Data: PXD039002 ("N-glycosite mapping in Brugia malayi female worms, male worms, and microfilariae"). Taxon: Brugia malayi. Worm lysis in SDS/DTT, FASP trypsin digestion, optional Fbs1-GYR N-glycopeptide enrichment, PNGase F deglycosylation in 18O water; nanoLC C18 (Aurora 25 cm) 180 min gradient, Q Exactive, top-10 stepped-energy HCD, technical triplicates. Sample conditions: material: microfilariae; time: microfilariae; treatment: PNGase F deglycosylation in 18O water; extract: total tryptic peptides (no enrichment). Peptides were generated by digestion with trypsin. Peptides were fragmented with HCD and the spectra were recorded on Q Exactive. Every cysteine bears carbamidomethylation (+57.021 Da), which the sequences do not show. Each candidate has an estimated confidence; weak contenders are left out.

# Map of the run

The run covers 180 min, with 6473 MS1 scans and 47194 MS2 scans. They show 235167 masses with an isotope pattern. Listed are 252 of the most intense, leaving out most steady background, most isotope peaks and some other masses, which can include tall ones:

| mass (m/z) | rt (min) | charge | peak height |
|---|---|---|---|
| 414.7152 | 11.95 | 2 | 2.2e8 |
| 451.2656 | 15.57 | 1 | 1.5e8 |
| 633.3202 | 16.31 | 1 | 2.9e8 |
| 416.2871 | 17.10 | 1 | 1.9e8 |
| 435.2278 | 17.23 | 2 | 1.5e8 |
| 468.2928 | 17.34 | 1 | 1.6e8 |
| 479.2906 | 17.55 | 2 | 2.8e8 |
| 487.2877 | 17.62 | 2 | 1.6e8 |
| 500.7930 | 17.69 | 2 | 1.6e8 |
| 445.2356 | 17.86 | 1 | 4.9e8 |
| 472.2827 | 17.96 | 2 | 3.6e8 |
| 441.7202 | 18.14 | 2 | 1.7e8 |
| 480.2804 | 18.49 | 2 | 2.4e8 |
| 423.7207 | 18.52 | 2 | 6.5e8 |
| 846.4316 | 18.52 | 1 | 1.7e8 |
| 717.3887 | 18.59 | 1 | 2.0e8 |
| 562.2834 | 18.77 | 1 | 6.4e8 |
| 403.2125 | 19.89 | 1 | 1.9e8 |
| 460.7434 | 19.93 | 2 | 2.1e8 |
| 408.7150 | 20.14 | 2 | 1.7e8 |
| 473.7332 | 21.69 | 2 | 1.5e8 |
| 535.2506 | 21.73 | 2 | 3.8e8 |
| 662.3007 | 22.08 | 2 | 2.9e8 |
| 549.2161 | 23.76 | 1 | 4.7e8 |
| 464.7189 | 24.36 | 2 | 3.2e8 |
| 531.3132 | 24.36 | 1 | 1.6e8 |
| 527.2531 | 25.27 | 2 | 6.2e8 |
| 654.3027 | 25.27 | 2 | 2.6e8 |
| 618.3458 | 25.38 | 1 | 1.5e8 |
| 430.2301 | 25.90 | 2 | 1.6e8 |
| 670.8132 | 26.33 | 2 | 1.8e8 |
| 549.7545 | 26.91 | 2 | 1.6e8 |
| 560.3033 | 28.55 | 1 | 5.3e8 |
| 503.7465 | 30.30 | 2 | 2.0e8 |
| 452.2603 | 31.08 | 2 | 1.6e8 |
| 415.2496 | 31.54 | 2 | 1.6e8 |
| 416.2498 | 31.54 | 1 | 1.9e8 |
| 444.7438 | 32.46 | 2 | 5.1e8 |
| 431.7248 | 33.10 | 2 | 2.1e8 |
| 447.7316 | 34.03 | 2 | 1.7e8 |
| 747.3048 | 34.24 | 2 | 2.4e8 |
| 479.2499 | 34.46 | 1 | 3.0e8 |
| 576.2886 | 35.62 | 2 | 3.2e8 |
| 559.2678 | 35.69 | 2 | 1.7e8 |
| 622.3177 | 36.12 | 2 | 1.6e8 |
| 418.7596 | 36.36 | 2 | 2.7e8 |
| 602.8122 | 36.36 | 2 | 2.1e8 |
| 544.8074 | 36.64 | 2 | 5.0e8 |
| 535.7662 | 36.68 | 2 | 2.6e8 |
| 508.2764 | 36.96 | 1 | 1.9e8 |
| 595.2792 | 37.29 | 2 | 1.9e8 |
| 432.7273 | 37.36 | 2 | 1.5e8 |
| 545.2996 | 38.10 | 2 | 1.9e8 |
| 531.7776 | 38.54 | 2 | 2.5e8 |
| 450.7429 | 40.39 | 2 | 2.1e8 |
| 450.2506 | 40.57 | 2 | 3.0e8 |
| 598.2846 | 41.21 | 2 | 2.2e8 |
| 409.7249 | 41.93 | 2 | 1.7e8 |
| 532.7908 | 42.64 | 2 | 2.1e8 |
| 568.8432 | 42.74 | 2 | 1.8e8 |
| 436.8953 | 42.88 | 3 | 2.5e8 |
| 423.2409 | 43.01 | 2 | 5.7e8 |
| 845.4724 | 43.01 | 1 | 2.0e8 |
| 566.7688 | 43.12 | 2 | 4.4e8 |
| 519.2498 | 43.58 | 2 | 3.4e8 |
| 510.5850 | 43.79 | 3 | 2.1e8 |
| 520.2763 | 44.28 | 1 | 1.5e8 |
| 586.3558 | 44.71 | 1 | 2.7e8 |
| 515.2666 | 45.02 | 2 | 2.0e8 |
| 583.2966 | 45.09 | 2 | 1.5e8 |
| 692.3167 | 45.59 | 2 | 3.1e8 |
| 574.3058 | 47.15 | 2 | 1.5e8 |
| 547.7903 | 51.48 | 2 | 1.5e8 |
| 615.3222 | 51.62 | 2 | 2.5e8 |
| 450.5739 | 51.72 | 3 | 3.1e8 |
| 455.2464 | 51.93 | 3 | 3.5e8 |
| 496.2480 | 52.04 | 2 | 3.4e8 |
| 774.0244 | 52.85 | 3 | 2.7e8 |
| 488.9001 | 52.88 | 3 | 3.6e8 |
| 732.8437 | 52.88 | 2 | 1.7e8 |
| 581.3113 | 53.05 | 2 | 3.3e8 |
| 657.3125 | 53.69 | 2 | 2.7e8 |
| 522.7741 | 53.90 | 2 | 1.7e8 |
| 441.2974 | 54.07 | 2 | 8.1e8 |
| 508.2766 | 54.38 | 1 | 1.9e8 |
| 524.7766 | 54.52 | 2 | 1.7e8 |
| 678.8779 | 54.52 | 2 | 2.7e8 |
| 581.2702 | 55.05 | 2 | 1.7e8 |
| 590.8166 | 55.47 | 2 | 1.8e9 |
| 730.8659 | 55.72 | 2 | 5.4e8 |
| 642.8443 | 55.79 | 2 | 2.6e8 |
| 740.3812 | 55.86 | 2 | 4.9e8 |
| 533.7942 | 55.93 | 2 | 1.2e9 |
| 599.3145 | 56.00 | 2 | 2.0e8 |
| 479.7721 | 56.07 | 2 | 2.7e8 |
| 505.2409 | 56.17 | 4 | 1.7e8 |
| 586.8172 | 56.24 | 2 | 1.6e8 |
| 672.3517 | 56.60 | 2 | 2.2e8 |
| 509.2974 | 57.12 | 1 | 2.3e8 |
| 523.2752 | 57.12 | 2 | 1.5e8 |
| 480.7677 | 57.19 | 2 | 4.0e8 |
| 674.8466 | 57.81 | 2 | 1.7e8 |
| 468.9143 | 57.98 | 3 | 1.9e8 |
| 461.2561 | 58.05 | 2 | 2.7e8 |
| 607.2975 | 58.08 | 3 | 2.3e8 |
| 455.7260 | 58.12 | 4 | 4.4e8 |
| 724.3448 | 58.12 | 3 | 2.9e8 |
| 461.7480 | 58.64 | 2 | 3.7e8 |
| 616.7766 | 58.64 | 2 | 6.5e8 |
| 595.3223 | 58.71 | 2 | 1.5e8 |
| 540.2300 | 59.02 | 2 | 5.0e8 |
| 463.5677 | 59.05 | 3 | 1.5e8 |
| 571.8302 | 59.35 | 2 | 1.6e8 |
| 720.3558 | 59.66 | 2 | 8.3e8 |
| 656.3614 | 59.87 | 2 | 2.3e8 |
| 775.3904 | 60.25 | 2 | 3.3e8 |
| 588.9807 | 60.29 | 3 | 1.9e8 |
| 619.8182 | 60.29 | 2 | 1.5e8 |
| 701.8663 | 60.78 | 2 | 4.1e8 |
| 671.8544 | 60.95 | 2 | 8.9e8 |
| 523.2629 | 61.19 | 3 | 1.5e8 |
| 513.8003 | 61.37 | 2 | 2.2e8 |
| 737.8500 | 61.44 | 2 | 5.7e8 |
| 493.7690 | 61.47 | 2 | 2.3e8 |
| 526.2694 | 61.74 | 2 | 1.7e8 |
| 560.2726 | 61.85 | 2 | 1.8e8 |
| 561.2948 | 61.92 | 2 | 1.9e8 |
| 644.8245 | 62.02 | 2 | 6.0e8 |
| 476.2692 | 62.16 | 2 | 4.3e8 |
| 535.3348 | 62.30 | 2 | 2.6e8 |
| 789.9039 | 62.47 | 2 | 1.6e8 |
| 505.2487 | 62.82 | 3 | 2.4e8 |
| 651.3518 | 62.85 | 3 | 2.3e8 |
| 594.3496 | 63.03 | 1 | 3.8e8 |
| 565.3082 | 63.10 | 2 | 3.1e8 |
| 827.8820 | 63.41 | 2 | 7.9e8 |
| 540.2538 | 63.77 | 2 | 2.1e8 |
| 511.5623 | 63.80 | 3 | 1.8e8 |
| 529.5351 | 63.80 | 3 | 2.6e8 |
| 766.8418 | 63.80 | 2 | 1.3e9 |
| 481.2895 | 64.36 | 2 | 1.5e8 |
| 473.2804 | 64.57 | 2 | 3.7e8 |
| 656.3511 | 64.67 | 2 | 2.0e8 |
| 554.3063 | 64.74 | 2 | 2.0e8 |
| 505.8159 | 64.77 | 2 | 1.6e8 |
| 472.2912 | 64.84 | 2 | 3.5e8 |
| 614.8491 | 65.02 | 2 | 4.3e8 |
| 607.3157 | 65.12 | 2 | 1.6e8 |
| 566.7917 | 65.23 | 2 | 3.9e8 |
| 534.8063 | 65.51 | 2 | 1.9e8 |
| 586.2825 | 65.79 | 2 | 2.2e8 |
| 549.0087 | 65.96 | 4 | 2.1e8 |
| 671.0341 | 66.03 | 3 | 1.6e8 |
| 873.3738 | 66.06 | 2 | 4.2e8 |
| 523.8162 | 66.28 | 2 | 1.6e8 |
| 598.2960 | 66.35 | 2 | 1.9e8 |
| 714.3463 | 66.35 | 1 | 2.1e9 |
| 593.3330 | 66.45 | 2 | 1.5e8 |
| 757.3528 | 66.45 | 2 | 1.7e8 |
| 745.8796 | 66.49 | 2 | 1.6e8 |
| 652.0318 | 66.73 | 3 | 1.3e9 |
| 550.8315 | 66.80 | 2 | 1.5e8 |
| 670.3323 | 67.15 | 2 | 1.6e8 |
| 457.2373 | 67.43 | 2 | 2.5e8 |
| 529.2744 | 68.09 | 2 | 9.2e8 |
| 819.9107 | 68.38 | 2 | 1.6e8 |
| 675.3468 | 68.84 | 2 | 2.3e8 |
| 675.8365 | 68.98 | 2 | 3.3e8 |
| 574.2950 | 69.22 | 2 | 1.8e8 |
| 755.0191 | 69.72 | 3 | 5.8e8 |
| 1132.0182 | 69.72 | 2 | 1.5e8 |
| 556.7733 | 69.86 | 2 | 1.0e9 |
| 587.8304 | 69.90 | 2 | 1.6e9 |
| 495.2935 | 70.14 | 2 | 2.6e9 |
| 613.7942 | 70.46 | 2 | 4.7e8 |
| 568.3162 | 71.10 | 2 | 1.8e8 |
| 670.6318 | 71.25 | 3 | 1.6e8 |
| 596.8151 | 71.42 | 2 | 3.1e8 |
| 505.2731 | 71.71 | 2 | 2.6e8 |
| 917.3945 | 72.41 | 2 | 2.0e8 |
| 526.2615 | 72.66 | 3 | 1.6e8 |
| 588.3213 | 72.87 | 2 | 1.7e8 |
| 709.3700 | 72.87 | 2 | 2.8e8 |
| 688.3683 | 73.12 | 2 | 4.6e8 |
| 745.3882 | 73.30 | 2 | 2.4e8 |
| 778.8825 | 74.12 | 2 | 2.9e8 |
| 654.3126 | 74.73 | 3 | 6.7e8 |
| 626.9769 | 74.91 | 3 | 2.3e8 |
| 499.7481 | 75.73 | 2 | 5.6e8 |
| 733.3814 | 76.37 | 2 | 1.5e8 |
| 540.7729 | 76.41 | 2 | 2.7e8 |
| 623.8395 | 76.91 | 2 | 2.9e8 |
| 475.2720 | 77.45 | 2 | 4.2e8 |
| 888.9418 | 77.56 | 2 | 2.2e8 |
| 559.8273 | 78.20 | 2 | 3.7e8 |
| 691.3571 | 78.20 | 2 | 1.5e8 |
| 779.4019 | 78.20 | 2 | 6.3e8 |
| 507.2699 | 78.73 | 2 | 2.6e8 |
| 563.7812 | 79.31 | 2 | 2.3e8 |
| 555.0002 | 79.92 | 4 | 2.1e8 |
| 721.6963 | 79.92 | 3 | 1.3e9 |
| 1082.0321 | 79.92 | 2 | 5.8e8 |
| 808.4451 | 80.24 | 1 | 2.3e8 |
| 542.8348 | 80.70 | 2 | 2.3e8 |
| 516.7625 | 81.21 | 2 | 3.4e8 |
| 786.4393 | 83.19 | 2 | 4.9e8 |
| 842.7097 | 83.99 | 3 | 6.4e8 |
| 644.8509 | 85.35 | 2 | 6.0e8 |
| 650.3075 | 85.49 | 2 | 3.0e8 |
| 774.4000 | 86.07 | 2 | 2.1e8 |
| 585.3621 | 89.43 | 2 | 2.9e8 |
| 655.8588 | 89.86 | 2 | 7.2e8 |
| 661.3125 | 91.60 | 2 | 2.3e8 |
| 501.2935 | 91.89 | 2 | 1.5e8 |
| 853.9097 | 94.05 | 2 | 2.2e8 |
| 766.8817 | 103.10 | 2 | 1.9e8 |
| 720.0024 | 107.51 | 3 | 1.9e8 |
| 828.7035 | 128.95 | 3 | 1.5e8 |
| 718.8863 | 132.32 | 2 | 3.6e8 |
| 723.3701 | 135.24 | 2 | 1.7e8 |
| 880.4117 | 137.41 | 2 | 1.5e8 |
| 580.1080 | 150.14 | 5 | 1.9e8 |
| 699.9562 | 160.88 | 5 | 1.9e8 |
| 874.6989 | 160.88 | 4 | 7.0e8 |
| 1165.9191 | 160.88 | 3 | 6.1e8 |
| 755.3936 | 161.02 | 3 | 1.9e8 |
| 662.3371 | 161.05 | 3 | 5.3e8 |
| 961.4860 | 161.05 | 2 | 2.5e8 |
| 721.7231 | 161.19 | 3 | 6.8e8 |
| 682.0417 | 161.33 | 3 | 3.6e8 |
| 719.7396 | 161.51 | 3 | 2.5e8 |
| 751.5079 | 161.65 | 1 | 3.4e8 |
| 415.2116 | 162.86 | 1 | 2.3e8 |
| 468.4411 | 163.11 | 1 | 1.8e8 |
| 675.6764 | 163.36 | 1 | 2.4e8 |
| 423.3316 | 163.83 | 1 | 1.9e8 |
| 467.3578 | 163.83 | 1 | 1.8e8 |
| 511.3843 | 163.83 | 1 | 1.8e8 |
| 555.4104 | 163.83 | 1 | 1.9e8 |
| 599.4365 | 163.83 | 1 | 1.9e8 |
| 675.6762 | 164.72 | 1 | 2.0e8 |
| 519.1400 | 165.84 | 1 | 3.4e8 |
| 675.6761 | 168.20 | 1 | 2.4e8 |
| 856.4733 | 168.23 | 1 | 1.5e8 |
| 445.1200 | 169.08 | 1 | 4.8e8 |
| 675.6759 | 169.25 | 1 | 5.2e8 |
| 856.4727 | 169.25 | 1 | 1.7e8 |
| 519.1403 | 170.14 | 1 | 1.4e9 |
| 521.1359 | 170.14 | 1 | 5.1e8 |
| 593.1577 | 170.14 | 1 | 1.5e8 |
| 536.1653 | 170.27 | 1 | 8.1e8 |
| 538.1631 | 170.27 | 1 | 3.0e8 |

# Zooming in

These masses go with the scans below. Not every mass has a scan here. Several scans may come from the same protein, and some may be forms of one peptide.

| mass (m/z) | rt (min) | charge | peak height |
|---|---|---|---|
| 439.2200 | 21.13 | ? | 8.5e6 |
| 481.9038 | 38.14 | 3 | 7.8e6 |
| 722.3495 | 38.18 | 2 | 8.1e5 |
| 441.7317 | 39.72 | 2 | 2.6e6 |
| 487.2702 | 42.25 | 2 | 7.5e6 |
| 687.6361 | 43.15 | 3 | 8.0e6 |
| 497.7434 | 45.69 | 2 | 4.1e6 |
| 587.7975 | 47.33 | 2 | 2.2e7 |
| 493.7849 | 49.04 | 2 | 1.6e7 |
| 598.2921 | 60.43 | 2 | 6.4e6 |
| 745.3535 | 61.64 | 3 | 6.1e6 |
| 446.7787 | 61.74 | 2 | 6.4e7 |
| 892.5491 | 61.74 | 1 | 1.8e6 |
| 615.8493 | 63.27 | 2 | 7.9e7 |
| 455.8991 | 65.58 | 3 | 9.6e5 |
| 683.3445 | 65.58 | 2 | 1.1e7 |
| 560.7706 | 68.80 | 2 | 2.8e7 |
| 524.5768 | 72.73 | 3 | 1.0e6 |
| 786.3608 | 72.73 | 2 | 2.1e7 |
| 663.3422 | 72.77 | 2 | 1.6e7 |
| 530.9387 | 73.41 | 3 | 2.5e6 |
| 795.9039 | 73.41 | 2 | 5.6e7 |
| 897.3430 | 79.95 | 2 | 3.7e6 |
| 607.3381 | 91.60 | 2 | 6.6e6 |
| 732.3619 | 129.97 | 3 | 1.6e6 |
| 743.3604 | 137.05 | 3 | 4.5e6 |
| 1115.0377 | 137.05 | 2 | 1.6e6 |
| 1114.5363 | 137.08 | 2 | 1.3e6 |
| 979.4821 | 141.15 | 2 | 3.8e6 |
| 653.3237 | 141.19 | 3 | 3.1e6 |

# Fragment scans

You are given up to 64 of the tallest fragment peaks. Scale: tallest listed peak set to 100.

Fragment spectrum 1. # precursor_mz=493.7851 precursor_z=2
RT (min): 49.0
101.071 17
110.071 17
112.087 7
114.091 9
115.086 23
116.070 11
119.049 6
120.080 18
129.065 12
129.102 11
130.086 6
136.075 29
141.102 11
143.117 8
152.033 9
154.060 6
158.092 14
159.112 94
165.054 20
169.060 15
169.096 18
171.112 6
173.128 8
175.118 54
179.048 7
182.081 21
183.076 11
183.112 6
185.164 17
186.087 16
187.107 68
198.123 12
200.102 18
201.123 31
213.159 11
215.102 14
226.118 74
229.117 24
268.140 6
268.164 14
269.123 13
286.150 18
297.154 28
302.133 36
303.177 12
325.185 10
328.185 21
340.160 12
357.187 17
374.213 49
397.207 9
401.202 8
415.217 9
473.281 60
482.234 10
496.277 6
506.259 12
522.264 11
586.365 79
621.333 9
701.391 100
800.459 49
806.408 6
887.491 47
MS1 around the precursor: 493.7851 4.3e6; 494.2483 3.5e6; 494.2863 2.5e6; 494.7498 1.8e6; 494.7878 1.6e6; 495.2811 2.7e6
Suggested sequence: VSVDLVAQR
Posterior probability: 99%
Ions assigned: imm. Q at 101.071; imm. R-NH3 at 112.087; internal VA-CO at 143.117; y1-NH3 at 158.092; a2 at 159.112; b2-H2O at 169.096; internal VA at 171.112; y1 at 175.118; internal LV-CO at 185.164; b2 at 187.107; internal AQ at 200.102; internal DL-CO at 201.123; internal LV at 213.159; internal VD at 215.102; internal DL at 229.117; b3-H2O at 268.164; y2-NH3 at 286.150; internal SVD at 302.133; y2 at 303.177; internal VDL at 328.185; y3-NH3 at 357.187; y3 at 374.213; b4 at 401.202; internal SVDL at 415.217; y4 at 473.281; b5-H2O at 496.277; y5 at 586.365; y6 at 701.391; y7 at 800.459; y8 at 887.491

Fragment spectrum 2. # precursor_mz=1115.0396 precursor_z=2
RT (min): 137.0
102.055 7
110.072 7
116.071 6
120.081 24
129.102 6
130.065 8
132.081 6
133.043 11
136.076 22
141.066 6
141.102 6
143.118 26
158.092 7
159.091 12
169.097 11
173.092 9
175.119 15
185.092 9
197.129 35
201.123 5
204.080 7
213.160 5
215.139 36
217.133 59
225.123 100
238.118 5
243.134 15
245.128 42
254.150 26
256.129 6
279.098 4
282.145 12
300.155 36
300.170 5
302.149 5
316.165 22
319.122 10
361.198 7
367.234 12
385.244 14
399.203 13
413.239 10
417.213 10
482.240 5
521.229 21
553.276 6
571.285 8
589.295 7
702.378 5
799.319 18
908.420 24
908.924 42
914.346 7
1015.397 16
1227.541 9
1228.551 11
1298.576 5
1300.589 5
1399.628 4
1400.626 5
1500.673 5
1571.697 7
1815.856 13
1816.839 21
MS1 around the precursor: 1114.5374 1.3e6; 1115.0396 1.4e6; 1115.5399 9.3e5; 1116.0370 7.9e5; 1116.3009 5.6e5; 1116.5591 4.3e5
Suggested sequence: ELGIPFATTAIVTDYDCWR as its M+1 isotope
Posterior probability: 99%
Ions assigned: a1 at 102.055; imm. F at 120.081; imm. C(cam) at 133.043; imm. Y at 136.076; y1-NH3 at 158.092; imm. W at 159.091; internal AT at 173.092; y1 at 175.119; internal VT at 201.123; internal IV at 213.160; a2 at 215.139; internal PF-CO at 217.133; b2-H2O at 225.123; b2 at 243.134; internal PF at 245.128; internal DY at 279.098; b3-H2O at 282.145; b3 at 300.155; internal PFA at 316.165; y2 at 361.198; a4 at 385.244; b4 at 413.239; internal PFAT at 417.213; y3 at 521.229; internal PFATTA at 589.295; y5 at 799.319; y15 2+ at 908.420; y15 2+ iso1 at 908.924; y6 at 914.346; y7 at 1015.397; y9 at 1227.541; y9 iso1 at 1228.551; y10 at 1298.576; y11 at 1399.628; y11 iso1 at 1400.626; y12 at 1500.673

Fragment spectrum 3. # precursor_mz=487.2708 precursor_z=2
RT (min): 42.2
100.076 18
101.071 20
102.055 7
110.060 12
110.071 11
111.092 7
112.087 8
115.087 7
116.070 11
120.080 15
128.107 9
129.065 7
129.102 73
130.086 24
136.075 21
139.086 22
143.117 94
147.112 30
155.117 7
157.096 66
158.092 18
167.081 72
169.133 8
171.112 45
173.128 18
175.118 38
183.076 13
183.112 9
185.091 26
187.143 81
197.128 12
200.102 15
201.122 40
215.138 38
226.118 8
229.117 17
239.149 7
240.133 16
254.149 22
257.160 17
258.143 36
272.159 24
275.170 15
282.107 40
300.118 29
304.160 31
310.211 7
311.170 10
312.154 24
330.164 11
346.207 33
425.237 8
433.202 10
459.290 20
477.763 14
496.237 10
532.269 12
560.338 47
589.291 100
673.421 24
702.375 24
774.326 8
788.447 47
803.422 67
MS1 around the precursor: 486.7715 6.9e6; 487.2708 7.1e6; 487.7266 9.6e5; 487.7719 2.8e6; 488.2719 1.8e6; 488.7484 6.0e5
Suggested sequence: AVTLGVEER
Posterior probability: 99%
Ions assigned: imm. E at 102.055; imm. R-NH3 at 112.087; a2 at 143.117; y1-NH3 at 158.092; b2 at 171.112; y1 at 175.118; b3-H2O at 254.149; b3 at 272.159; y2 at 304.160; y3 at 433.202; y4 at 532.269; y5 at 589.291; y6 at 702.375; y7 at 803.422

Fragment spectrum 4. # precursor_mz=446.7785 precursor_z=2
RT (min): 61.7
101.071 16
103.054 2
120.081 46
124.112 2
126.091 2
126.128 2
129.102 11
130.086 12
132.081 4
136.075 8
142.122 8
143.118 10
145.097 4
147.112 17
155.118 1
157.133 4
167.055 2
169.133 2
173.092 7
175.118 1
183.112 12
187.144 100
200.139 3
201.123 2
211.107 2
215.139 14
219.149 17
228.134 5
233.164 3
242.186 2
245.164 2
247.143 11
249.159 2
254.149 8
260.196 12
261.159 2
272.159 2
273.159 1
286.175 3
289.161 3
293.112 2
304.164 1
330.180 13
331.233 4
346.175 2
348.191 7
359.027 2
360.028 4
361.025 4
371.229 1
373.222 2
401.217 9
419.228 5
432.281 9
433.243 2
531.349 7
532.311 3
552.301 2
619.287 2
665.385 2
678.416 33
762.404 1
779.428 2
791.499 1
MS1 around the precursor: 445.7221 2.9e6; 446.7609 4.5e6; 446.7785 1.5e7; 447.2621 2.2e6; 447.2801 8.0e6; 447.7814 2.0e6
Suggested sequence: TLFVTAIK
Posterior probability: 99%
Ions assigned: imm. F at 120.081; y1-H2O at 129.102; y1-NH3 at 130.086; internal TA-CO at 145.097; y1 at 147.112; internal TA at 173.092; internal VT-H2O at 183.112; a2 at 187.144; internal VT at 201.123; b2 at 215.139; internal FV-CO at 219.149; internal LF-CO at 233.164; y2-H2O at 242.186; internal FV at 247.143; internal VTA-H2O at 254.149; y2 at 260.196; internal LF at 261.159; internal VTA at 272.159; internal TAI at 286.175; internal FVT-H2O at 330.180; y3 at 331.233; internal FVT at 348.191; internal FVTA at 419.228; y4 at 432.281; y5 at 531.349; y6 at 678.416; y7 at 791.499

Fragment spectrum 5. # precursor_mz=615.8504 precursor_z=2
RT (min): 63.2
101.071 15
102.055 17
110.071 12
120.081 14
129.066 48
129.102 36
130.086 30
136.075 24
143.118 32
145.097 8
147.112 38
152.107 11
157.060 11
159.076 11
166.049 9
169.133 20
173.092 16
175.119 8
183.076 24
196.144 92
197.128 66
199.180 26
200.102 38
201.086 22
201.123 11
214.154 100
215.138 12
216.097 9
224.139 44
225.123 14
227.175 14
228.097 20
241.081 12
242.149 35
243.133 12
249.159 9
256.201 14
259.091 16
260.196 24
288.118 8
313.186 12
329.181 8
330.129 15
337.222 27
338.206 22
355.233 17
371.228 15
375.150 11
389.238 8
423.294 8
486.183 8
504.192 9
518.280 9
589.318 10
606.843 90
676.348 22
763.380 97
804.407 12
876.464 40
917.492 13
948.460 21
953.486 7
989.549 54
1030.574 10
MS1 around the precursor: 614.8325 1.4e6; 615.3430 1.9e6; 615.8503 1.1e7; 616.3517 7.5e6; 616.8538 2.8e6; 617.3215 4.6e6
Suggested sequence: QILISSAEELK
Posterior probability: 99%
Ions assigned: a1 at 101.071; imm. E at 102.055; y1-H2O at 129.102; y1-NH3 at 130.086; y1 at 147.112; internal SA at 159.076; internal AE-CO at 173.092; internal AE-H2O at 183.076; internal IL-CO at 199.180; internal AE at 201.086; internal IS at 201.123; a2 at 214.154; internal EL-CO at 215.138; b2-H2O at 224.139; b2-NH3 at 225.123; internal IL at 227.175; internal EE-H2O at 241.081; b2 at 242.149; internal EL at 243.133; internal EE at 259.091; y2 at 260.196; internal SAE at 288.118; internal AEE at 330.129; b3-H2O at 337.222; b3-NH3 at 338.206; b3 at 355.233; y3-H2O at 371.228; internal SSAE at 375.150; y3 at 389.238; y4 at 518.280; y5 at 589.318; parent-H2O 2+ at 606.843; y6 at 676.348; y7 at 763.380; y8 at 876.464; b9-H2O at 953.486; y9 at 989.549

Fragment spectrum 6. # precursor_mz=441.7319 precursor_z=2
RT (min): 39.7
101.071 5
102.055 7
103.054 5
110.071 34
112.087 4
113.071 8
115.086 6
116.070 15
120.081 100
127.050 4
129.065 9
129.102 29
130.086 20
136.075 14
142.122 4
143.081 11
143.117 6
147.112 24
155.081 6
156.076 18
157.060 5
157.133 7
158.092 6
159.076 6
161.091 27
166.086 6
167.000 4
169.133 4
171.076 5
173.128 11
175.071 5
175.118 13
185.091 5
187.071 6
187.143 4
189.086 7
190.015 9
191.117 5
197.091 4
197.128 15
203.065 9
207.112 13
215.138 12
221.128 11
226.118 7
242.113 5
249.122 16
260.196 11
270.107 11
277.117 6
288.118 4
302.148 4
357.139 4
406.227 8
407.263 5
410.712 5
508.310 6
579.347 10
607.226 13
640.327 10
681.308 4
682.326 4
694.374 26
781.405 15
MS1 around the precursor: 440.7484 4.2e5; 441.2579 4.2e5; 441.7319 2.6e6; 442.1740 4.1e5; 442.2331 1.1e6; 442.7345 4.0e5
Suggested sequence: TSDATFLK
Posterior probability: 99%
Ions assigned: imm. F at 120.081; y1-H2O at 129.102; y1-NH3 at 130.086; y1 at 147.112; a2 at 161.091; b2-H2O at 171.076; b2 at 189.086; y2 at 260.196; internal DAT-H2O at 270.107; internal DAT at 288.118; b4-H2O at 357.139; y3 at 407.263; y4 at 508.310; y5 at 579.347; y6 at 694.374; y7 at 781.405

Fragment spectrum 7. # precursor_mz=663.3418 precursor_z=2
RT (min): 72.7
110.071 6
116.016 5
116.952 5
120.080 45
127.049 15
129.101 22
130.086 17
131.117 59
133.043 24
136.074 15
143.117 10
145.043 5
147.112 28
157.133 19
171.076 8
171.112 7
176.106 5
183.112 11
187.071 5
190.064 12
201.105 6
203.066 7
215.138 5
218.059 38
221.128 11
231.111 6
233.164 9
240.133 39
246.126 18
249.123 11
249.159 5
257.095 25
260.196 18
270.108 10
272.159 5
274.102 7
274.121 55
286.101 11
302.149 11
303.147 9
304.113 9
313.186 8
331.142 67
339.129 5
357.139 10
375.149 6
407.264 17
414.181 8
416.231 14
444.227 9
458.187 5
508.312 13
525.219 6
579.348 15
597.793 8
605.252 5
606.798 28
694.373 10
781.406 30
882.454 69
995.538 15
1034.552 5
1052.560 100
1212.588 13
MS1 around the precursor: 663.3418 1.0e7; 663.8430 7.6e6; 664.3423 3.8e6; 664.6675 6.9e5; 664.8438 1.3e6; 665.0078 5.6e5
Against scan 6, this peptide measures about 443.22 Da heavier. Recurring here: scan 6's y1, y2, y3, y4, y5, y6 and y7.
Suggested sequence: ICGLTSDATFLK
Posterior probability: 99%
Ions assigned: imm. F at 120.080; y1-H2O at 129.101; y1-NH3 at 130.086; imm. C(cam) at 133.043; internal GL-CO at 143.117; y1 at 147.112; internal GL at 171.112; internal DA at 187.071; internal CG-CO at 190.064; internal SD at 203.066; internal LT at 215.138; internal CG at 218.059; internal TF-CO at 221.128; internal TF-H2O at 231.111; a2 at 246.126; internal TF at 249.123; y2 at 260.196; internal GLT at 272.159; internal SDA at 274.102; b2 at 274.121; internal TSD-H2O at 286.101; a3 at 303.147; internal TSD at 304.113; b3 at 331.142; internal TSDA at 375.149; y3 at 407.264; a4 at 416.231; b4 at 444.227; y4 at 508.312; y5 at 579.348; y11-H2O 2+ at 597.793; y11 2+ at 606.798; y6 at 694.373; y7 at 781.406; y8 at 882.454; y9 at 995.538; y10-H2O at 1034.552; y10 at 1052.560; y11 at 1212.588

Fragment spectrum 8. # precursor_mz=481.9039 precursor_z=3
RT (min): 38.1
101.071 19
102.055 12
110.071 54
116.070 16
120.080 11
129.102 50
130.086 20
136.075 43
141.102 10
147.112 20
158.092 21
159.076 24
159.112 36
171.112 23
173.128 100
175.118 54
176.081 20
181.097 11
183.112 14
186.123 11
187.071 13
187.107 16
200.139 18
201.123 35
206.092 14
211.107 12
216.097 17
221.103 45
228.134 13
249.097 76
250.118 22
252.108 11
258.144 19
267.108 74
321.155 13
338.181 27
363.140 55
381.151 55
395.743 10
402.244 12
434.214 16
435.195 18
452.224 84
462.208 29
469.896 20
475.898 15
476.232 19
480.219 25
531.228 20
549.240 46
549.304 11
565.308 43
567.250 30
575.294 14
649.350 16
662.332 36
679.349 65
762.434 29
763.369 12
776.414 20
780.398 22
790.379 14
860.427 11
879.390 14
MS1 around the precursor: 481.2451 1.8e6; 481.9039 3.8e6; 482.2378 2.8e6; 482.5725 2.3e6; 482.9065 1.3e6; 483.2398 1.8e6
Suggested sequence: EHNVSPTNINYR
Posterior probability: 99%
Ions assigned: a1 at 102.055; imm. H at 110.071; imm. Y at 136.075; y1-NH3 at 158.092; internal VS-CO at 159.112; y1 at 175.118; internal VS at 187.107; internal NI-CO at 200.139; internal TN at 216.097; internal NI at 228.134; b2-H2O at 249.097; internal HN at 252.108; b2 at 267.108; y2-NH3 at 321.155; y2 at 338.181; b3-H2O at 363.140; b3 at 381.151; y3-H2O at 434.214; y3-NH3 at 435.195; y3 at 452.224; b4-H2O at 462.208; parent-H2O 3+ at 475.898; parent-H2O 3+ iso1 at 476.232; b4 at 480.219; b5-H2O at 549.240; y4 at 565.308; b5 at 567.250; y5 at 679.349; y6-NH3 at 763.369; y6 at 780.398; y7-NH3 at 860.427; b8 at 879.390

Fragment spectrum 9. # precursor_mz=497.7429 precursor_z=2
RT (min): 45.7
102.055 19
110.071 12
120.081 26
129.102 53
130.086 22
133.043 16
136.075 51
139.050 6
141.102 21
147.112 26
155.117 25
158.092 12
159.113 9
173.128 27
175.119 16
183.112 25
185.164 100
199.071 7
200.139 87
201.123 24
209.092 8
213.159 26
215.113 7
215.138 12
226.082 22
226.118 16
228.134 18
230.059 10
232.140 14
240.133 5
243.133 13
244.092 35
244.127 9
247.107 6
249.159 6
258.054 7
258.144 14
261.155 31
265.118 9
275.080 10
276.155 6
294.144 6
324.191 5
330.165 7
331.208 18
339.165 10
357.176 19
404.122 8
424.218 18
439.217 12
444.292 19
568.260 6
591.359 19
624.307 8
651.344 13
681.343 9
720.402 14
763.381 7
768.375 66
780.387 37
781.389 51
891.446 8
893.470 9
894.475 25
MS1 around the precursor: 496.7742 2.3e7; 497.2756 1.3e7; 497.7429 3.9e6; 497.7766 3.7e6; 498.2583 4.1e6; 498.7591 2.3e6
Suggested sequence: CNEFIVGR
Posterior probability: 90%
Ions assigned: imm. E at 102.055; imm. F at 120.081; a1 at 133.043; y1-NH3 at 158.092; y1 at 175.119; y2-NH3 at 215.113; y2 at 232.140; b2-NH3 at 258.054; b2 at 275.080; y3 at 331.208; b3 at 404.122; y4 at 444.292; y5 at 591.359; y6 at 720.402
Probably co-isolated: VLENLYNK (2+), giving y1 at 147.112; b2 at 213.159; y2 at 261.155; y3 at 424.218; y5 at 651.344; y6 at 780.387; y7 at 893.470

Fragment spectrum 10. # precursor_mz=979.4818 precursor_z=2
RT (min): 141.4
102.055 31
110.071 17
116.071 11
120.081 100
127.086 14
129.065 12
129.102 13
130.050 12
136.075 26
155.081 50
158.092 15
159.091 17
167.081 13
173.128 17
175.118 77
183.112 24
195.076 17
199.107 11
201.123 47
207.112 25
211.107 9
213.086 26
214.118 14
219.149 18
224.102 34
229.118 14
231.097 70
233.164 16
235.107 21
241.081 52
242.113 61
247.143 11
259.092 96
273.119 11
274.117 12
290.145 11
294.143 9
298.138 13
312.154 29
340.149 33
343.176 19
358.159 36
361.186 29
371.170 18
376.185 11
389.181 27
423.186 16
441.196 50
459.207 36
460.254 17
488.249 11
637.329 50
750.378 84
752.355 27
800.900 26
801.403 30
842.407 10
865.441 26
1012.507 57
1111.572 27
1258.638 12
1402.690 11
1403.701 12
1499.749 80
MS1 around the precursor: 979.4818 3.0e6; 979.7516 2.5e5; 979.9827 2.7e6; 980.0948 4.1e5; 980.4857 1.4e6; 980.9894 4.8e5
Suggested sequence: EEVTPGSFVFLDSFIDR
Posterior probability: 99%
Ions assigned: a1 at 102.055; imm. F at 120.081; internal PG-CO at 127.086; internal PG at 155.081; y1-NH3 at 158.092; internal VT-CO at 173.128; y1 at 175.118; internal VT-H2O at 183.112; internal TP at 199.107; internal VT at 201.123; internal SF-CO at 207.112; internal EV-H2O at 211.107; internal FV-CO at 219.149; internal PGS-H2O at 224.102; internal EV at 229.118; a2 at 231.097; internal SF at 235.107; b2-H2O at 241.081; internal PGS at 242.113; internal FV at 247.143; b2 at 259.092; y2-NH3 at 273.119; y2 at 290.145; b3-H2O at 340.149; b3 at 358.159; internal FLD at 376.185; internal PGSF at 389.181; b4-H2O at 441.196; b4 at 459.207; internal PGSFV at 488.249; y5 at 637.329; y13 2+ at 750.378; y6 at 752.355; y14 2+ at 800.900; y14 2+ iso1 at 801.403; y7 at 865.441; y8 at 1012.507; y9 at 1111.572; y10 at 1258.638; y12 at 1402.690; y12 iso1 at 1403.701; y13 at 1499.749

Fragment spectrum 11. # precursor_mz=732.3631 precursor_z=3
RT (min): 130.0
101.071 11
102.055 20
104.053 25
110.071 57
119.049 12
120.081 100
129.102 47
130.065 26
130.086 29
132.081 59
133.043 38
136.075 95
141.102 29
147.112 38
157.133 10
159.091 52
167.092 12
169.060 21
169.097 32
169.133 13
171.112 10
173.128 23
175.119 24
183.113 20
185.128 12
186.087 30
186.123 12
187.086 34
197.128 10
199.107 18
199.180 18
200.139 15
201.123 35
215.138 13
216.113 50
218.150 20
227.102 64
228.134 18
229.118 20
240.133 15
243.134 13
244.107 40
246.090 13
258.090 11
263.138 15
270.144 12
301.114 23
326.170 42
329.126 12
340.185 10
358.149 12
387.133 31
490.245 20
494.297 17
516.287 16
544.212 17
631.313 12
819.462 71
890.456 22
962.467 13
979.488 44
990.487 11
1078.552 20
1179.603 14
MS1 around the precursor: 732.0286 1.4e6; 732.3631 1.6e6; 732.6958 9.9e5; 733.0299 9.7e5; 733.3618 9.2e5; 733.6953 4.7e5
Suggested sequence: GWNADIINMTVCPEVYLAK as its M+1 isotope
Posterior probability: 99%
Ions assigned: imm. E at 102.055; imm. M at 104.053; y1-H2O at 129.102; y1-NH3 at 130.086; imm. C(cam) at 133.043; imm. Y at 136.075; y1 at 147.112; imm. W at 159.091; y2-H2O at 200.139; y2-NH3 at 201.123; a2 at 216.113; y2 at 218.150; b2 at 244.107; internal NAD at 301.114; internal PEV at 326.170; b3 at 358.149; internal CPE at 387.133; y8 2+ at 490.245; y4 at 494.297; b5 at 544.212; y7 at 819.462; y8-NH3 at 962.467; y8 at 979.488; y9 at 1078.552; y10 at 1179.603

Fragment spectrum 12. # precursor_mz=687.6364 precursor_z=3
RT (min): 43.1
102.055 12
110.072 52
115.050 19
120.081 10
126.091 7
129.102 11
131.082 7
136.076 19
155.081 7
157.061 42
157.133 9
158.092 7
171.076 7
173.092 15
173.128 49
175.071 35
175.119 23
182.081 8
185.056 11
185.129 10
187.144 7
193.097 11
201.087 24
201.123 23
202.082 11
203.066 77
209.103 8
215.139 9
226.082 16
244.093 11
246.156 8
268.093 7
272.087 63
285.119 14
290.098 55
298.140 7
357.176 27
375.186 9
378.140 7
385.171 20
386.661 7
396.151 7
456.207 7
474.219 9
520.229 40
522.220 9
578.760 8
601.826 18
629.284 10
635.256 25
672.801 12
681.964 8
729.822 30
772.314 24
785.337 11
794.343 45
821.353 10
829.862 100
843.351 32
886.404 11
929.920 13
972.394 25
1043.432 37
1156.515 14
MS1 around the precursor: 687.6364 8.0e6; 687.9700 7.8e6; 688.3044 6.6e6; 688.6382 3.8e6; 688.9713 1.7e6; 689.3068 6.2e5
Suggested sequence: SDSLAENSTLAEAHDNCAR
Posterior probability: 99%
Ions assigned: imm. E at 102.055; imm. H at 110.072; internal LA-CO at 157.133; y1-NH3 at 158.092; internal AE-CO at 173.092; internal SL-CO at 173.128; a2 at 175.071; y1 at 175.119; b2-H2O at 185.056; internal LA at 185.129; internal TL-CO at 187.144; internal AE at 201.087; internal SL at 201.123; internal NS at 202.082; b2 at 203.066; internal AH at 209.103; internal TL at 215.139; internal EN-H2O at 226.082; internal EN at 244.093; y2 at 246.156; b3-H2O at 272.087; b3 at 290.098; b4-H2O at 385.171; y6 2+ at 386.661; b5-H2O at 456.207; b5 at 474.219; y4 at 520.229; y9 2+ at 522.220; y10 2+ at 578.760; y11 2+ at 629.284; y5 at 635.256; y12 2+ at 672.801; parent-NH3 3+ at 681.964; y13 2+ at 729.822; y6 at 772.314; y14-H2O 2+ at 785.337; y14 2+ at 794.343; y15-NH3 2+ at 821.353; y15 2+ at 829.862; y7 at 843.351; y16 2+ at 886.404; y17 2+ at 929.920; y8 at 972.394; y9 at 1043.432; y10 at 1156.515

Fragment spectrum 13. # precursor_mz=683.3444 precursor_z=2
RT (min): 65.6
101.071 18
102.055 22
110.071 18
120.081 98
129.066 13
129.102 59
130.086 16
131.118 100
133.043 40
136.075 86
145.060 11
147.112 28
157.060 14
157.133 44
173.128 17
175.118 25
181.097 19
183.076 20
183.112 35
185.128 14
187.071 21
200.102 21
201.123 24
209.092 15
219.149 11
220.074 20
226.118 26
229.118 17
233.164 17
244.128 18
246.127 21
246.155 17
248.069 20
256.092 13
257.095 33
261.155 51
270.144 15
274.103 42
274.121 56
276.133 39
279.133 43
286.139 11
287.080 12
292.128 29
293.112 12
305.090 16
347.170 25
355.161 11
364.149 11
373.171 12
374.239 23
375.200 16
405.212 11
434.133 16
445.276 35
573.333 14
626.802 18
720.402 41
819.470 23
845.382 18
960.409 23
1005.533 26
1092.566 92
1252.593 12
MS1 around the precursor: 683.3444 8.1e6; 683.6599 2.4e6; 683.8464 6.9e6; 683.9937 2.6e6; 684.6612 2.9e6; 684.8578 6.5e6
Suggested sequence: ICSGEVFQALNK
Posterior probability: 99%
Ions assigned: imm. Q at 101.071; imm. E at 102.055; imm. F at 120.081; y1-H2O at 129.102; y1-NH3 at 130.086; imm. C(cam) at 133.043; y1 at 147.112; y2-NH3 at 244.128; a2 at 246.127; internal SGE-H2O at 256.092; y2 at 261.155; internal SGE at 274.103; b2 at 274.121; internal GEV at 286.139; internal CSG-H2O at 287.080; internal CSG at 305.090; internal FQA at 347.170; internal SGEV at 373.171; y3 at 374.239; internal VFQ at 375.200; internal CSGE at 434.133; y4 at 445.276; y5 at 573.333; y11 2+ at 626.802; y6 at 720.402; y7 at 819.470; y9 at 1005.533; y10 at 1092.566; y11 at 1252.593

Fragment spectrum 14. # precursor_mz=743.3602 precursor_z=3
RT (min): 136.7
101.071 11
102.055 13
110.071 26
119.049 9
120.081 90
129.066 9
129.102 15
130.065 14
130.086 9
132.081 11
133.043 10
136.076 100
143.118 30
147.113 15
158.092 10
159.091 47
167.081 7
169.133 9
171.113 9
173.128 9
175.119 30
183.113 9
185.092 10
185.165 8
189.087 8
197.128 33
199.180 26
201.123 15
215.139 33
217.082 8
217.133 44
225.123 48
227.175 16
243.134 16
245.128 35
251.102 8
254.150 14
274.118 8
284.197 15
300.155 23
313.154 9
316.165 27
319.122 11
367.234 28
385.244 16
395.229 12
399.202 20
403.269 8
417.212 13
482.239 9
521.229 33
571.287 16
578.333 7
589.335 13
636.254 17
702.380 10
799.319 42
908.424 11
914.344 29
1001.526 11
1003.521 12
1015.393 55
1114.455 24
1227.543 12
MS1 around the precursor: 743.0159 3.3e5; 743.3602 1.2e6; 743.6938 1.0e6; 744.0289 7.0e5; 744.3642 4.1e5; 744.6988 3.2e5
Suggested sequence: ELGIPFATTAIVTDYDCWR
Posterior probability: 99%
Ions assigned: a1 at 102.055; imm. F at 120.081; imm. C(cam) at 133.043; imm. Y at 136.076; internal LG-CO at 143.118; y1-NH3 at 158.092; imm. W at 159.091; internal LG at 171.113; internal VT-CO at 173.128; y1 at 175.119; internal VT-H2O at 183.113; internal TD-CO at 189.087; internal VT at 201.123; a2 at 215.139; internal TD at 217.082; internal PF-CO at 217.133; b2-H2O at 225.123; b2 at 243.134; internal PF at 245.128; internal LGI at 284.197; b3 at 300.155; internal PFA at 316.165; internal TAIV at 385.244; b4-H2O at 395.229; internal PFAT at 417.212; y3 at 521.229; y4 at 636.254; y5 at 799.319; y15 2+ at 908.424; y6 at 914.344; b10 at 1001.526; y7 at 1015.393; y8 at 1114.455; y9 at 1227.543

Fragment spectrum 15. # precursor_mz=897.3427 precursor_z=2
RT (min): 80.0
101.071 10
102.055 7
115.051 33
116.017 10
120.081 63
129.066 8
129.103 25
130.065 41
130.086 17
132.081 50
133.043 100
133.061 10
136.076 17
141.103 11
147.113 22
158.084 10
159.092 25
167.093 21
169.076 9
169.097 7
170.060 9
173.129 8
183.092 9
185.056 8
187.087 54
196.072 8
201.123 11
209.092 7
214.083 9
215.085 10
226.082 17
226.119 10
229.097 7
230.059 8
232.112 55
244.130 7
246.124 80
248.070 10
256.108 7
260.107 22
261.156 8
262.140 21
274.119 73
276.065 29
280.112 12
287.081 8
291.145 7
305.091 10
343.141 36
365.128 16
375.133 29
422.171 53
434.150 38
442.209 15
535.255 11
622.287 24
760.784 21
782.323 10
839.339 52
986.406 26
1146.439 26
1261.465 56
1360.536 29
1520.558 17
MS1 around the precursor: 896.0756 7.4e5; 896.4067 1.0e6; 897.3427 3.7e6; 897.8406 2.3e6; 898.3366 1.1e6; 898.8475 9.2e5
Suggested sequence: SWCVDCFGCSLCDK
Posterior probability: 99%
Ions assigned: imm. F at 120.081; y1-H2O at 129.103; y1-NH3 at 130.086; imm. C(cam) at 133.043; y1 at 147.113; imm. W at 159.092; internal SL-CO at 173.129; internal SL at 201.123; internal CS-H2O at 230.059; internal CV-CO at 232.112; y2-H2O at 244.130; a2 at 246.124; internal CS at 248.070; b2-H2O at 256.108; internal CV at 260.107; y2 at 262.140; b2 at 274.119; internal DC at 276.065; internal GCS-H2O at 287.081; internal GCS at 305.091; internal CFG at 365.128; internal CVD at 375.133; y3 at 422.171; b3 at 434.150; y4 at 535.255; y5 at 622.287; y12 2+ at 760.784; y6 at 782.323; y7 at 839.339; y8 at 986.406; y9 at 1146.439; y10 at 1261.465; y11 at 1360.536; y12 at 1520.558

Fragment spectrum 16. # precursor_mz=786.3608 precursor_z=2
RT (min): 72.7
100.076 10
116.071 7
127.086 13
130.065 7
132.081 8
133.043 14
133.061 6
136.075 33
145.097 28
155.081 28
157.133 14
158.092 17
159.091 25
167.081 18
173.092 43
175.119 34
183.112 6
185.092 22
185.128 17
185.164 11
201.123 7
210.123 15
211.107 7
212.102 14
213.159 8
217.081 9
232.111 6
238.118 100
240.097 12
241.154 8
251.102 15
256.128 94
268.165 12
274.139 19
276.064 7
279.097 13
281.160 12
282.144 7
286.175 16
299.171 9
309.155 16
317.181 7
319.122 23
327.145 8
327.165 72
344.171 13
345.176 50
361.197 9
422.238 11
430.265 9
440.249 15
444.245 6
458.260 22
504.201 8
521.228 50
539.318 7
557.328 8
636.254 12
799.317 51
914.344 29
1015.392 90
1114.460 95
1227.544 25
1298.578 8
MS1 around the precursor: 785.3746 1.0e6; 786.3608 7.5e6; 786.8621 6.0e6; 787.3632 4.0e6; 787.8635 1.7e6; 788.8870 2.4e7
Against scan 14, the neutral mass is about 656.35 Da lighter. The peaks in common include scan 14's y1, y3, y4, y5, y6, y7, y8 and y9. Shifted by that mass: scan 14's b10 to 345.176 (b4 here).
Suggested sequence: ATTAIVTDYDCWR
Posterior probability: 99%
Ions assigned: imm. C(cam) at 133.043; imm. Y at 136.075; a2 at 145.097; b2-H2O at 155.081; internal AI-CO at 157.133; y1-NH3 at 158.092; imm. W at 159.091; b2 at 173.092; y1 at 175.119; internal VT-H2O at 183.112; internal AI at 185.128; internal IV-CO at 185.164; internal VT at 201.123; internal IV at 213.159; internal TD at 217.081; internal DY-CO at 251.102; b3-H2O at 256.128; internal TAI-H2O at 268.165; b3 at 274.139; internal DC at 276.064; internal DY at 279.097; internal TAI at 286.175; a4 at 317.181; b4-H2O at 327.165; y2-NH3 at 344.171; b4 at 345.176; y2 at 361.197; a5 at 430.265; b5-H2O at 440.249; b5 at 458.260; y3-NH3 at 504.201; y3 at 521.228; b6-H2O at 539.318; b6 at 557.328; y4 at 636.254; y5 at 799.317; y6 at 914.344; y7 at 1015.392; y8 at 1114.460; y9 at 1227.544; y10 at 1298.578

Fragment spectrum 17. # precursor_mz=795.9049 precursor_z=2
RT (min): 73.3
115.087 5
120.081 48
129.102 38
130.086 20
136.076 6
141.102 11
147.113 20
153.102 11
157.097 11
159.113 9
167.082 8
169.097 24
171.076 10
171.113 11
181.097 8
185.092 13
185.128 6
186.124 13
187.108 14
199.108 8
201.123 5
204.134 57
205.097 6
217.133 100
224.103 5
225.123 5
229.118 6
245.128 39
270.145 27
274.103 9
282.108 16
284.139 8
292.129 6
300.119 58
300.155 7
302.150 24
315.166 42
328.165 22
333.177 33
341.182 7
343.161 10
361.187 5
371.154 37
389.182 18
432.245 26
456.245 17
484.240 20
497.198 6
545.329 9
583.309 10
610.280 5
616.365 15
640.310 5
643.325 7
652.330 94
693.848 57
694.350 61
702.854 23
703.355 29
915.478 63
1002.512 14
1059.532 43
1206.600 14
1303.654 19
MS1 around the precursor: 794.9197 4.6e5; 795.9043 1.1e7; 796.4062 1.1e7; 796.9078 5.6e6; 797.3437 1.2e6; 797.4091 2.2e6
Suggested sequence: VSTPFGSPSDALVEGK
Posterior probability: 99%
Ions assigned: imm. F at 120.081; y1-H2O at 129.102; y1-NH3 at 130.086; y1 at 147.113; internal SP-CO at 157.097; a2 at 159.113; internal SP-H2O at 167.082; b2-H2O at 169.097; internal TP-CO at 171.113; internal TP-H2O at 181.097; internal SP at 185.092; internal AL at 185.128; y2-H2O at 186.124; b2 at 187.108; internal TP at 199.108; internal VE-CO at 201.123; y2 at 204.134; internal FG at 205.097; internal PF-CO at 217.133; internal VE at 229.118; internal PF at 245.128; b3-H2O at 270.145; internal SDA at 274.103; internal PSD-H2O at 282.108; internal FGS at 292.129; internal PSD at 300.119; internal DAL at 300.155; internal PFG at 302.150; y3-H2O at 315.166; y3 at 333.177; internal PSDA at 371.154; internal PFGS at 389.182; y4 at 432.245; internal PSDAL at 484.240; y5 at 545.329; internal PSDALV at 583.309; y6 at 616.365; y13-H2O 2+ at 643.325; y13 2+ at 652.330; y14-H2O 2+ at 693.848; y14-H2O 2+ iso1 at 694.350; y14 2+ at 702.854; y14 2+ iso1 at 703.355; y9 at 915.478; y10 at 1002.512; y11 at 1059.532; y12 at 1206.600; y13 at 1303.654

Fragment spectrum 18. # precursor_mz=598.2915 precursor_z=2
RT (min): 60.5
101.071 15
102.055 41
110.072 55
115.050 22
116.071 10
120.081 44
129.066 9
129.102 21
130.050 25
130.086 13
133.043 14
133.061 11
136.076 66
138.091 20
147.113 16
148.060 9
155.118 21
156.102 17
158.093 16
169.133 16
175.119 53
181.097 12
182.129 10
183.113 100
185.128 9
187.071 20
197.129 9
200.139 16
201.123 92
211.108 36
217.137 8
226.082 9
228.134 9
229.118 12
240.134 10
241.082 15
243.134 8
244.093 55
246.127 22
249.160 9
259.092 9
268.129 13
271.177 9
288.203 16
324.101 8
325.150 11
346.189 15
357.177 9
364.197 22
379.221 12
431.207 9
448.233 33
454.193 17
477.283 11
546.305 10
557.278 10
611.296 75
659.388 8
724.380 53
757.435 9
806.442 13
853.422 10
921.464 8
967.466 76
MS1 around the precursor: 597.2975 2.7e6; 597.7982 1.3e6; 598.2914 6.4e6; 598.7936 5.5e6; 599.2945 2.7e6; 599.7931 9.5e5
Suggested sequence: EVGGELYCLR
Posterior probability: 99%
Ions assigned: a1 at 102.055; internal GG at 115.050; imm. C(cam) at 133.043; imm. Y at 136.076; y1-NH3 at 158.093; y1 at 175.119; internal GE at 187.071; a2 at 201.123; b2-H2O at 211.108; internal GGE-H2O at 226.082; b2 at 229.118; internal EL at 243.134; internal GGE at 244.093; b3-H2O at 268.129; y2-NH3 at 271.177; y2 at 288.203; internal YC at 324.101; b4-H2O at 325.150; internal GGEL at 357.177; y3-NH3 at 431.207; y3 at 448.233; b5-H2O at 454.193; y4 at 611.296; y5 at 724.380; y6 at 853.422; y8 at 967.466

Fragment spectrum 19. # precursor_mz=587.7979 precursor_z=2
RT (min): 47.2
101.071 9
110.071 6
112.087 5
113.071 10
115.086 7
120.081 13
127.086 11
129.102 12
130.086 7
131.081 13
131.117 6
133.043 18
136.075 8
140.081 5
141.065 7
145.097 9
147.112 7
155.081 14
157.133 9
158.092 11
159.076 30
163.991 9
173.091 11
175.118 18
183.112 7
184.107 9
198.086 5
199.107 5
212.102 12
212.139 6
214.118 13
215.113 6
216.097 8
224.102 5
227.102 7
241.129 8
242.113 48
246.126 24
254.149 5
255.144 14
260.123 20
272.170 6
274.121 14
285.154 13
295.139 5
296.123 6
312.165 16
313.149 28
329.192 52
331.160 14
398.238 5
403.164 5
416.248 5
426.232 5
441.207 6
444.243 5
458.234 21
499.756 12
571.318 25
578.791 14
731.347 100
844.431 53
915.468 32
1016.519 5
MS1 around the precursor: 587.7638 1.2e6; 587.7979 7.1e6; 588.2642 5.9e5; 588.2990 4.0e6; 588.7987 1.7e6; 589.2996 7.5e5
Suggested sequence: TGTAICIEGPR
Posterior probability: 99%
Ions assigned: imm. R-NH3 at 112.087; internal GP-CO at 127.086; a2 at 131.081; imm. C(cam) at 133.043; b2-H2O at 141.065; internal TA-CO at 145.097; internal GP at 155.081; y1-NH3 at 158.092; b2 at 159.076; internal TA at 173.091; y1 at 175.118; b3-H2O at 242.113; internal IC-CO at 246.126; y2-NH3 at 255.144; b3 at 260.123; y2 at 272.170; internal IC at 274.121; y3-NH3 at 312.165; b4-H2O at 313.149; y3 at 329.192; b4 at 331.160; internal CIE at 403.164; a5 at 416.248; b5-H2O at 426.232; y4-NH3 at 441.207; b5 at 444.243; y4 at 458.234; y9-H2O 2+ at 499.756; y5 at 571.318; parent-H2O 2+ at 578.791; y6 at 731.347; y7 at 844.431; y8 at 915.468; y9 at 1016.519

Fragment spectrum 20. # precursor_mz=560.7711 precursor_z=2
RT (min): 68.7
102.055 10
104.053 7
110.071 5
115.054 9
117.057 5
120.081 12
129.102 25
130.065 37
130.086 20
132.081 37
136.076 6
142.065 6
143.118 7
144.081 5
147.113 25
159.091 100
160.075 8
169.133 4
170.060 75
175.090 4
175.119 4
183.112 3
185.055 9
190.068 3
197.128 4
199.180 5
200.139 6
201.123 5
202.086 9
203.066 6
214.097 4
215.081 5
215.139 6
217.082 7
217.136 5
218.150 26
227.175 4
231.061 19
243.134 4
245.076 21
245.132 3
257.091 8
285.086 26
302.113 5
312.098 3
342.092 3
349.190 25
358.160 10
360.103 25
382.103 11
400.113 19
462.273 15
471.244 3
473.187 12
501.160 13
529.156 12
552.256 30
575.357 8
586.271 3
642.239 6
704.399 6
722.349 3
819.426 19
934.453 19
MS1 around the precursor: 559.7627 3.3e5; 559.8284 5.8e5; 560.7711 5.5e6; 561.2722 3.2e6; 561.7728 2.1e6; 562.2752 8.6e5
Suggested sequence: WDDEIIMAK
Posterior probability: 99%
Ions assigned: imm. E at 102.055; imm. M at 104.053; y1-H2O at 129.102; y1-NH3 at 130.086; y1 at 147.113; imm. W at 159.091; y2-H2O at 200.139; y2-NH3 at 201.123; y2 at 218.150; b2 at 302.113; internal DDE-H2O at 342.092; y3 at 349.190; internal DEI at 358.160; internal DDE at 360.103; y4 at 462.273; internal DEII at 471.244; internal DDEI at 473.187; parent-NH3 2+ at 552.256; y5 at 575.357; y6 at 704.399; y7 at 819.426; y8 at 934.453

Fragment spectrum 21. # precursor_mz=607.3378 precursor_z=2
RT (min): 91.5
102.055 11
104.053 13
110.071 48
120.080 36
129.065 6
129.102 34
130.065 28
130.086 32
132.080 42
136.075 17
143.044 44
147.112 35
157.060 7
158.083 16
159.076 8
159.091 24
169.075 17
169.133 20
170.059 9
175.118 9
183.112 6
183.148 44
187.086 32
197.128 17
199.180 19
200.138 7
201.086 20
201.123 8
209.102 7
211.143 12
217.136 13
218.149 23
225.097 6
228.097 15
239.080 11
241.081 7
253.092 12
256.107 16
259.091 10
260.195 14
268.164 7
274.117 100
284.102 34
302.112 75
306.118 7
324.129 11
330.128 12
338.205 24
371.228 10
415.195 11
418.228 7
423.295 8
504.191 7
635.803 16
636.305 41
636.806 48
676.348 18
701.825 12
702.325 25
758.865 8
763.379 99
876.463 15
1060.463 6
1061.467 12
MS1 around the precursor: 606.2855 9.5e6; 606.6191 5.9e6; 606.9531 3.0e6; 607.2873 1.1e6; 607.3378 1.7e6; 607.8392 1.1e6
Compared with scan 5, the neutral mass is about 17.03 Da lighter. Recurring here: scan 5's y1, y2, y6, y7 and y8. Shifted by that mass: that scan's b3 to 338.205.
Suggested sequence: (pyro)-QILISSAEELK
Posterior probability: 99%
Ions assigned: imm. E at 102.055; y1-H2O at 129.102; y1-NH3 at 130.086; y1 at 147.112; a2 at 197.128; y2 at 260.195; b3 at 338.205; y3-H2O at 371.228; y6 at 676.348; y7 at 763.379; y8 at 876.463

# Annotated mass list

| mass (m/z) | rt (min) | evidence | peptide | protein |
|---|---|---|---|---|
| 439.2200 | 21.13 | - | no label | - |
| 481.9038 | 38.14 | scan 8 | EHNVSPTNINYR | S-methyl-5'-thioadenosine phosphorylase (A0A0K0J2R9) |
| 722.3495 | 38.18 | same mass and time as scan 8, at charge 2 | EHNVSPTNINYR | S-methyl-5'-thioadenosine phosphorylase (A0A0K0J2R9) |
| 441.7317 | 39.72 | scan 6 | TSDATFLK | Ubiquitin carboxyl-terminal hydrolase (A0A0H5S0S1) |
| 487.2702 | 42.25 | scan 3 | AVTLGVEER | Ubiquitin carboxyl-terminal hydrolase (A0A0H5S0S1) |
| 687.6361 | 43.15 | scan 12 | SDSLAENSTLAEAHDNCAR | Ubiquitin carboxyl-terminal hydrolase (A0A0H5S0S1) |
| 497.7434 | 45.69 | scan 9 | CNEFIVGR | Bma-unc-97 |
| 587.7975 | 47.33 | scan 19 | TGTAICIEGPR | S-methyl-5'-thioadenosine phosphorylase (A0A0K0J2R9) |
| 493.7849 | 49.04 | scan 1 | VSVDLVAQR | S-methyl-5'-thioadenosine phosphorylase (A0A0K0J2R9) |
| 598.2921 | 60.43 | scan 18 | EVGGELYCLR | Bma-unc-97 |
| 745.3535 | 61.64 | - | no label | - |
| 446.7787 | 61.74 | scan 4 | TLFVTAIK | S-methyl-5'-thioadenosine phosphorylase (A0A0K0J2R9) |
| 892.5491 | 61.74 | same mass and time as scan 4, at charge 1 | TLFVTAIK | S-methyl-5'-thioadenosine phosphorylase (A0A0K0J2R9) |
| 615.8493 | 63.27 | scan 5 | QILISSAEELK | S-methyl-5'-thioadenosine phosphorylase (A0A0K0J2R9) |
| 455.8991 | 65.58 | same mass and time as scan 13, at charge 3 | ICSGEVFQALNK | Bma-unc-97 |
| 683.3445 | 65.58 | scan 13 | ICSGEVFQALNK | Bma-unc-97 |
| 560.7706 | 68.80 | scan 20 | WDDEIIMAK | S-methyl-5'-thioadenosine phosphorylase (A0A0K0J2R9) |
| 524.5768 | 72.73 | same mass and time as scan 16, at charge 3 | ATTAIVTDYDCWR | S-methyl-5'-thioadenosine phosphorylase (A0A0K0J2R9) |
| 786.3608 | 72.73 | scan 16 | ATTAIVTDYDCWR | S-methyl-5'-thioadenosine phosphorylase (A0A0K0J2R9) |
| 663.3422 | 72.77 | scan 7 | ICGLTSDATFLK | Ubiquitin carboxyl-terminal hydrolase (A0A0H5S0S1) |
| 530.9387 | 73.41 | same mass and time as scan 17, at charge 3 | VSTPFGSPSDALVEGK | S-methyl-5'-thioadenosine phosphorylase (A0A0K0J2R9) |
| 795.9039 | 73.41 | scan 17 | VSTPFGSPSDALVEGK | S-methyl-5'-thioadenosine phosphorylase (A0A0K0J2R9) |
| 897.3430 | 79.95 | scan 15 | SWCVDCFGCSLCDK | Bma-unc-97 |
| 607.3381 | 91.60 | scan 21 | (pyro)-QILISSAEELK | S-methyl-5'-thioadenosine phosphorylase (A0A0K0J2R9) |
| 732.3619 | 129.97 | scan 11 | GWNADIINMTVCPEVYLAK as its M+1 isotope | S-methyl-5'-thioadenosine phosphorylase (A0A0K0J2R9) |
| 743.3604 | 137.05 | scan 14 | ELGIPFATTAIVTDYDCWR | S-methyl-5'-thioadenosine phosphorylase (A0A0K0J2R9) |
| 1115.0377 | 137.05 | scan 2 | ELGIPFATTAIVTDYDCWR as its M+1 isotope | S-methyl-5'-thioadenosine phosphorylase (A0A0K0J2R9) |
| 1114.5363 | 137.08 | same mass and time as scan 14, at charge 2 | ELGIPFATTAIVTDYDCWR | S-methyl-5'-thioadenosine phosphorylase (A0A0K0J2R9) |
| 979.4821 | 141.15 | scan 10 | EEVTPGSFVFLDSFIDR | S-methyl-5'-thioadenosine phosphorylase (A0A0K0J2R9) |
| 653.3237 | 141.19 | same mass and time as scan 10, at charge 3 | EEVTPGSFVFLDSFIDR | S-methyl-5'-thioadenosine phosphorylase (A0A0K0J2R9) |

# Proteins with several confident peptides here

- Scans 1, 2, 4, 5, 8, 10, 11, 14, 16, 17, 19, 20 and 21: 11 peptides of S-methyl-5'-thioadenosine phosphorylase (Bm1716, A0A0K0J2R9). These scans cover residues 27-42, 57-68, 93-109, 143-153, 159-169, 181-218, 223-231, 241-248 and 255-263 of its 283 residues.
- Scans 3, 6, 7 and 12: 4 peptides of Ubiquitin carboxyl-terminal hydrolase (Bm13846, A0A0H5S0S1). These scans cover residues 126-153 and 189-200 of its 228 residues.
- Scans 9, 13, 15 and 18: 4 peptides of LIM domain-containing protein (Bma-unc-97, A0A0J9XMT5). These scans cover residues 87-94, 188-197 and 272-297 of its 364 residues.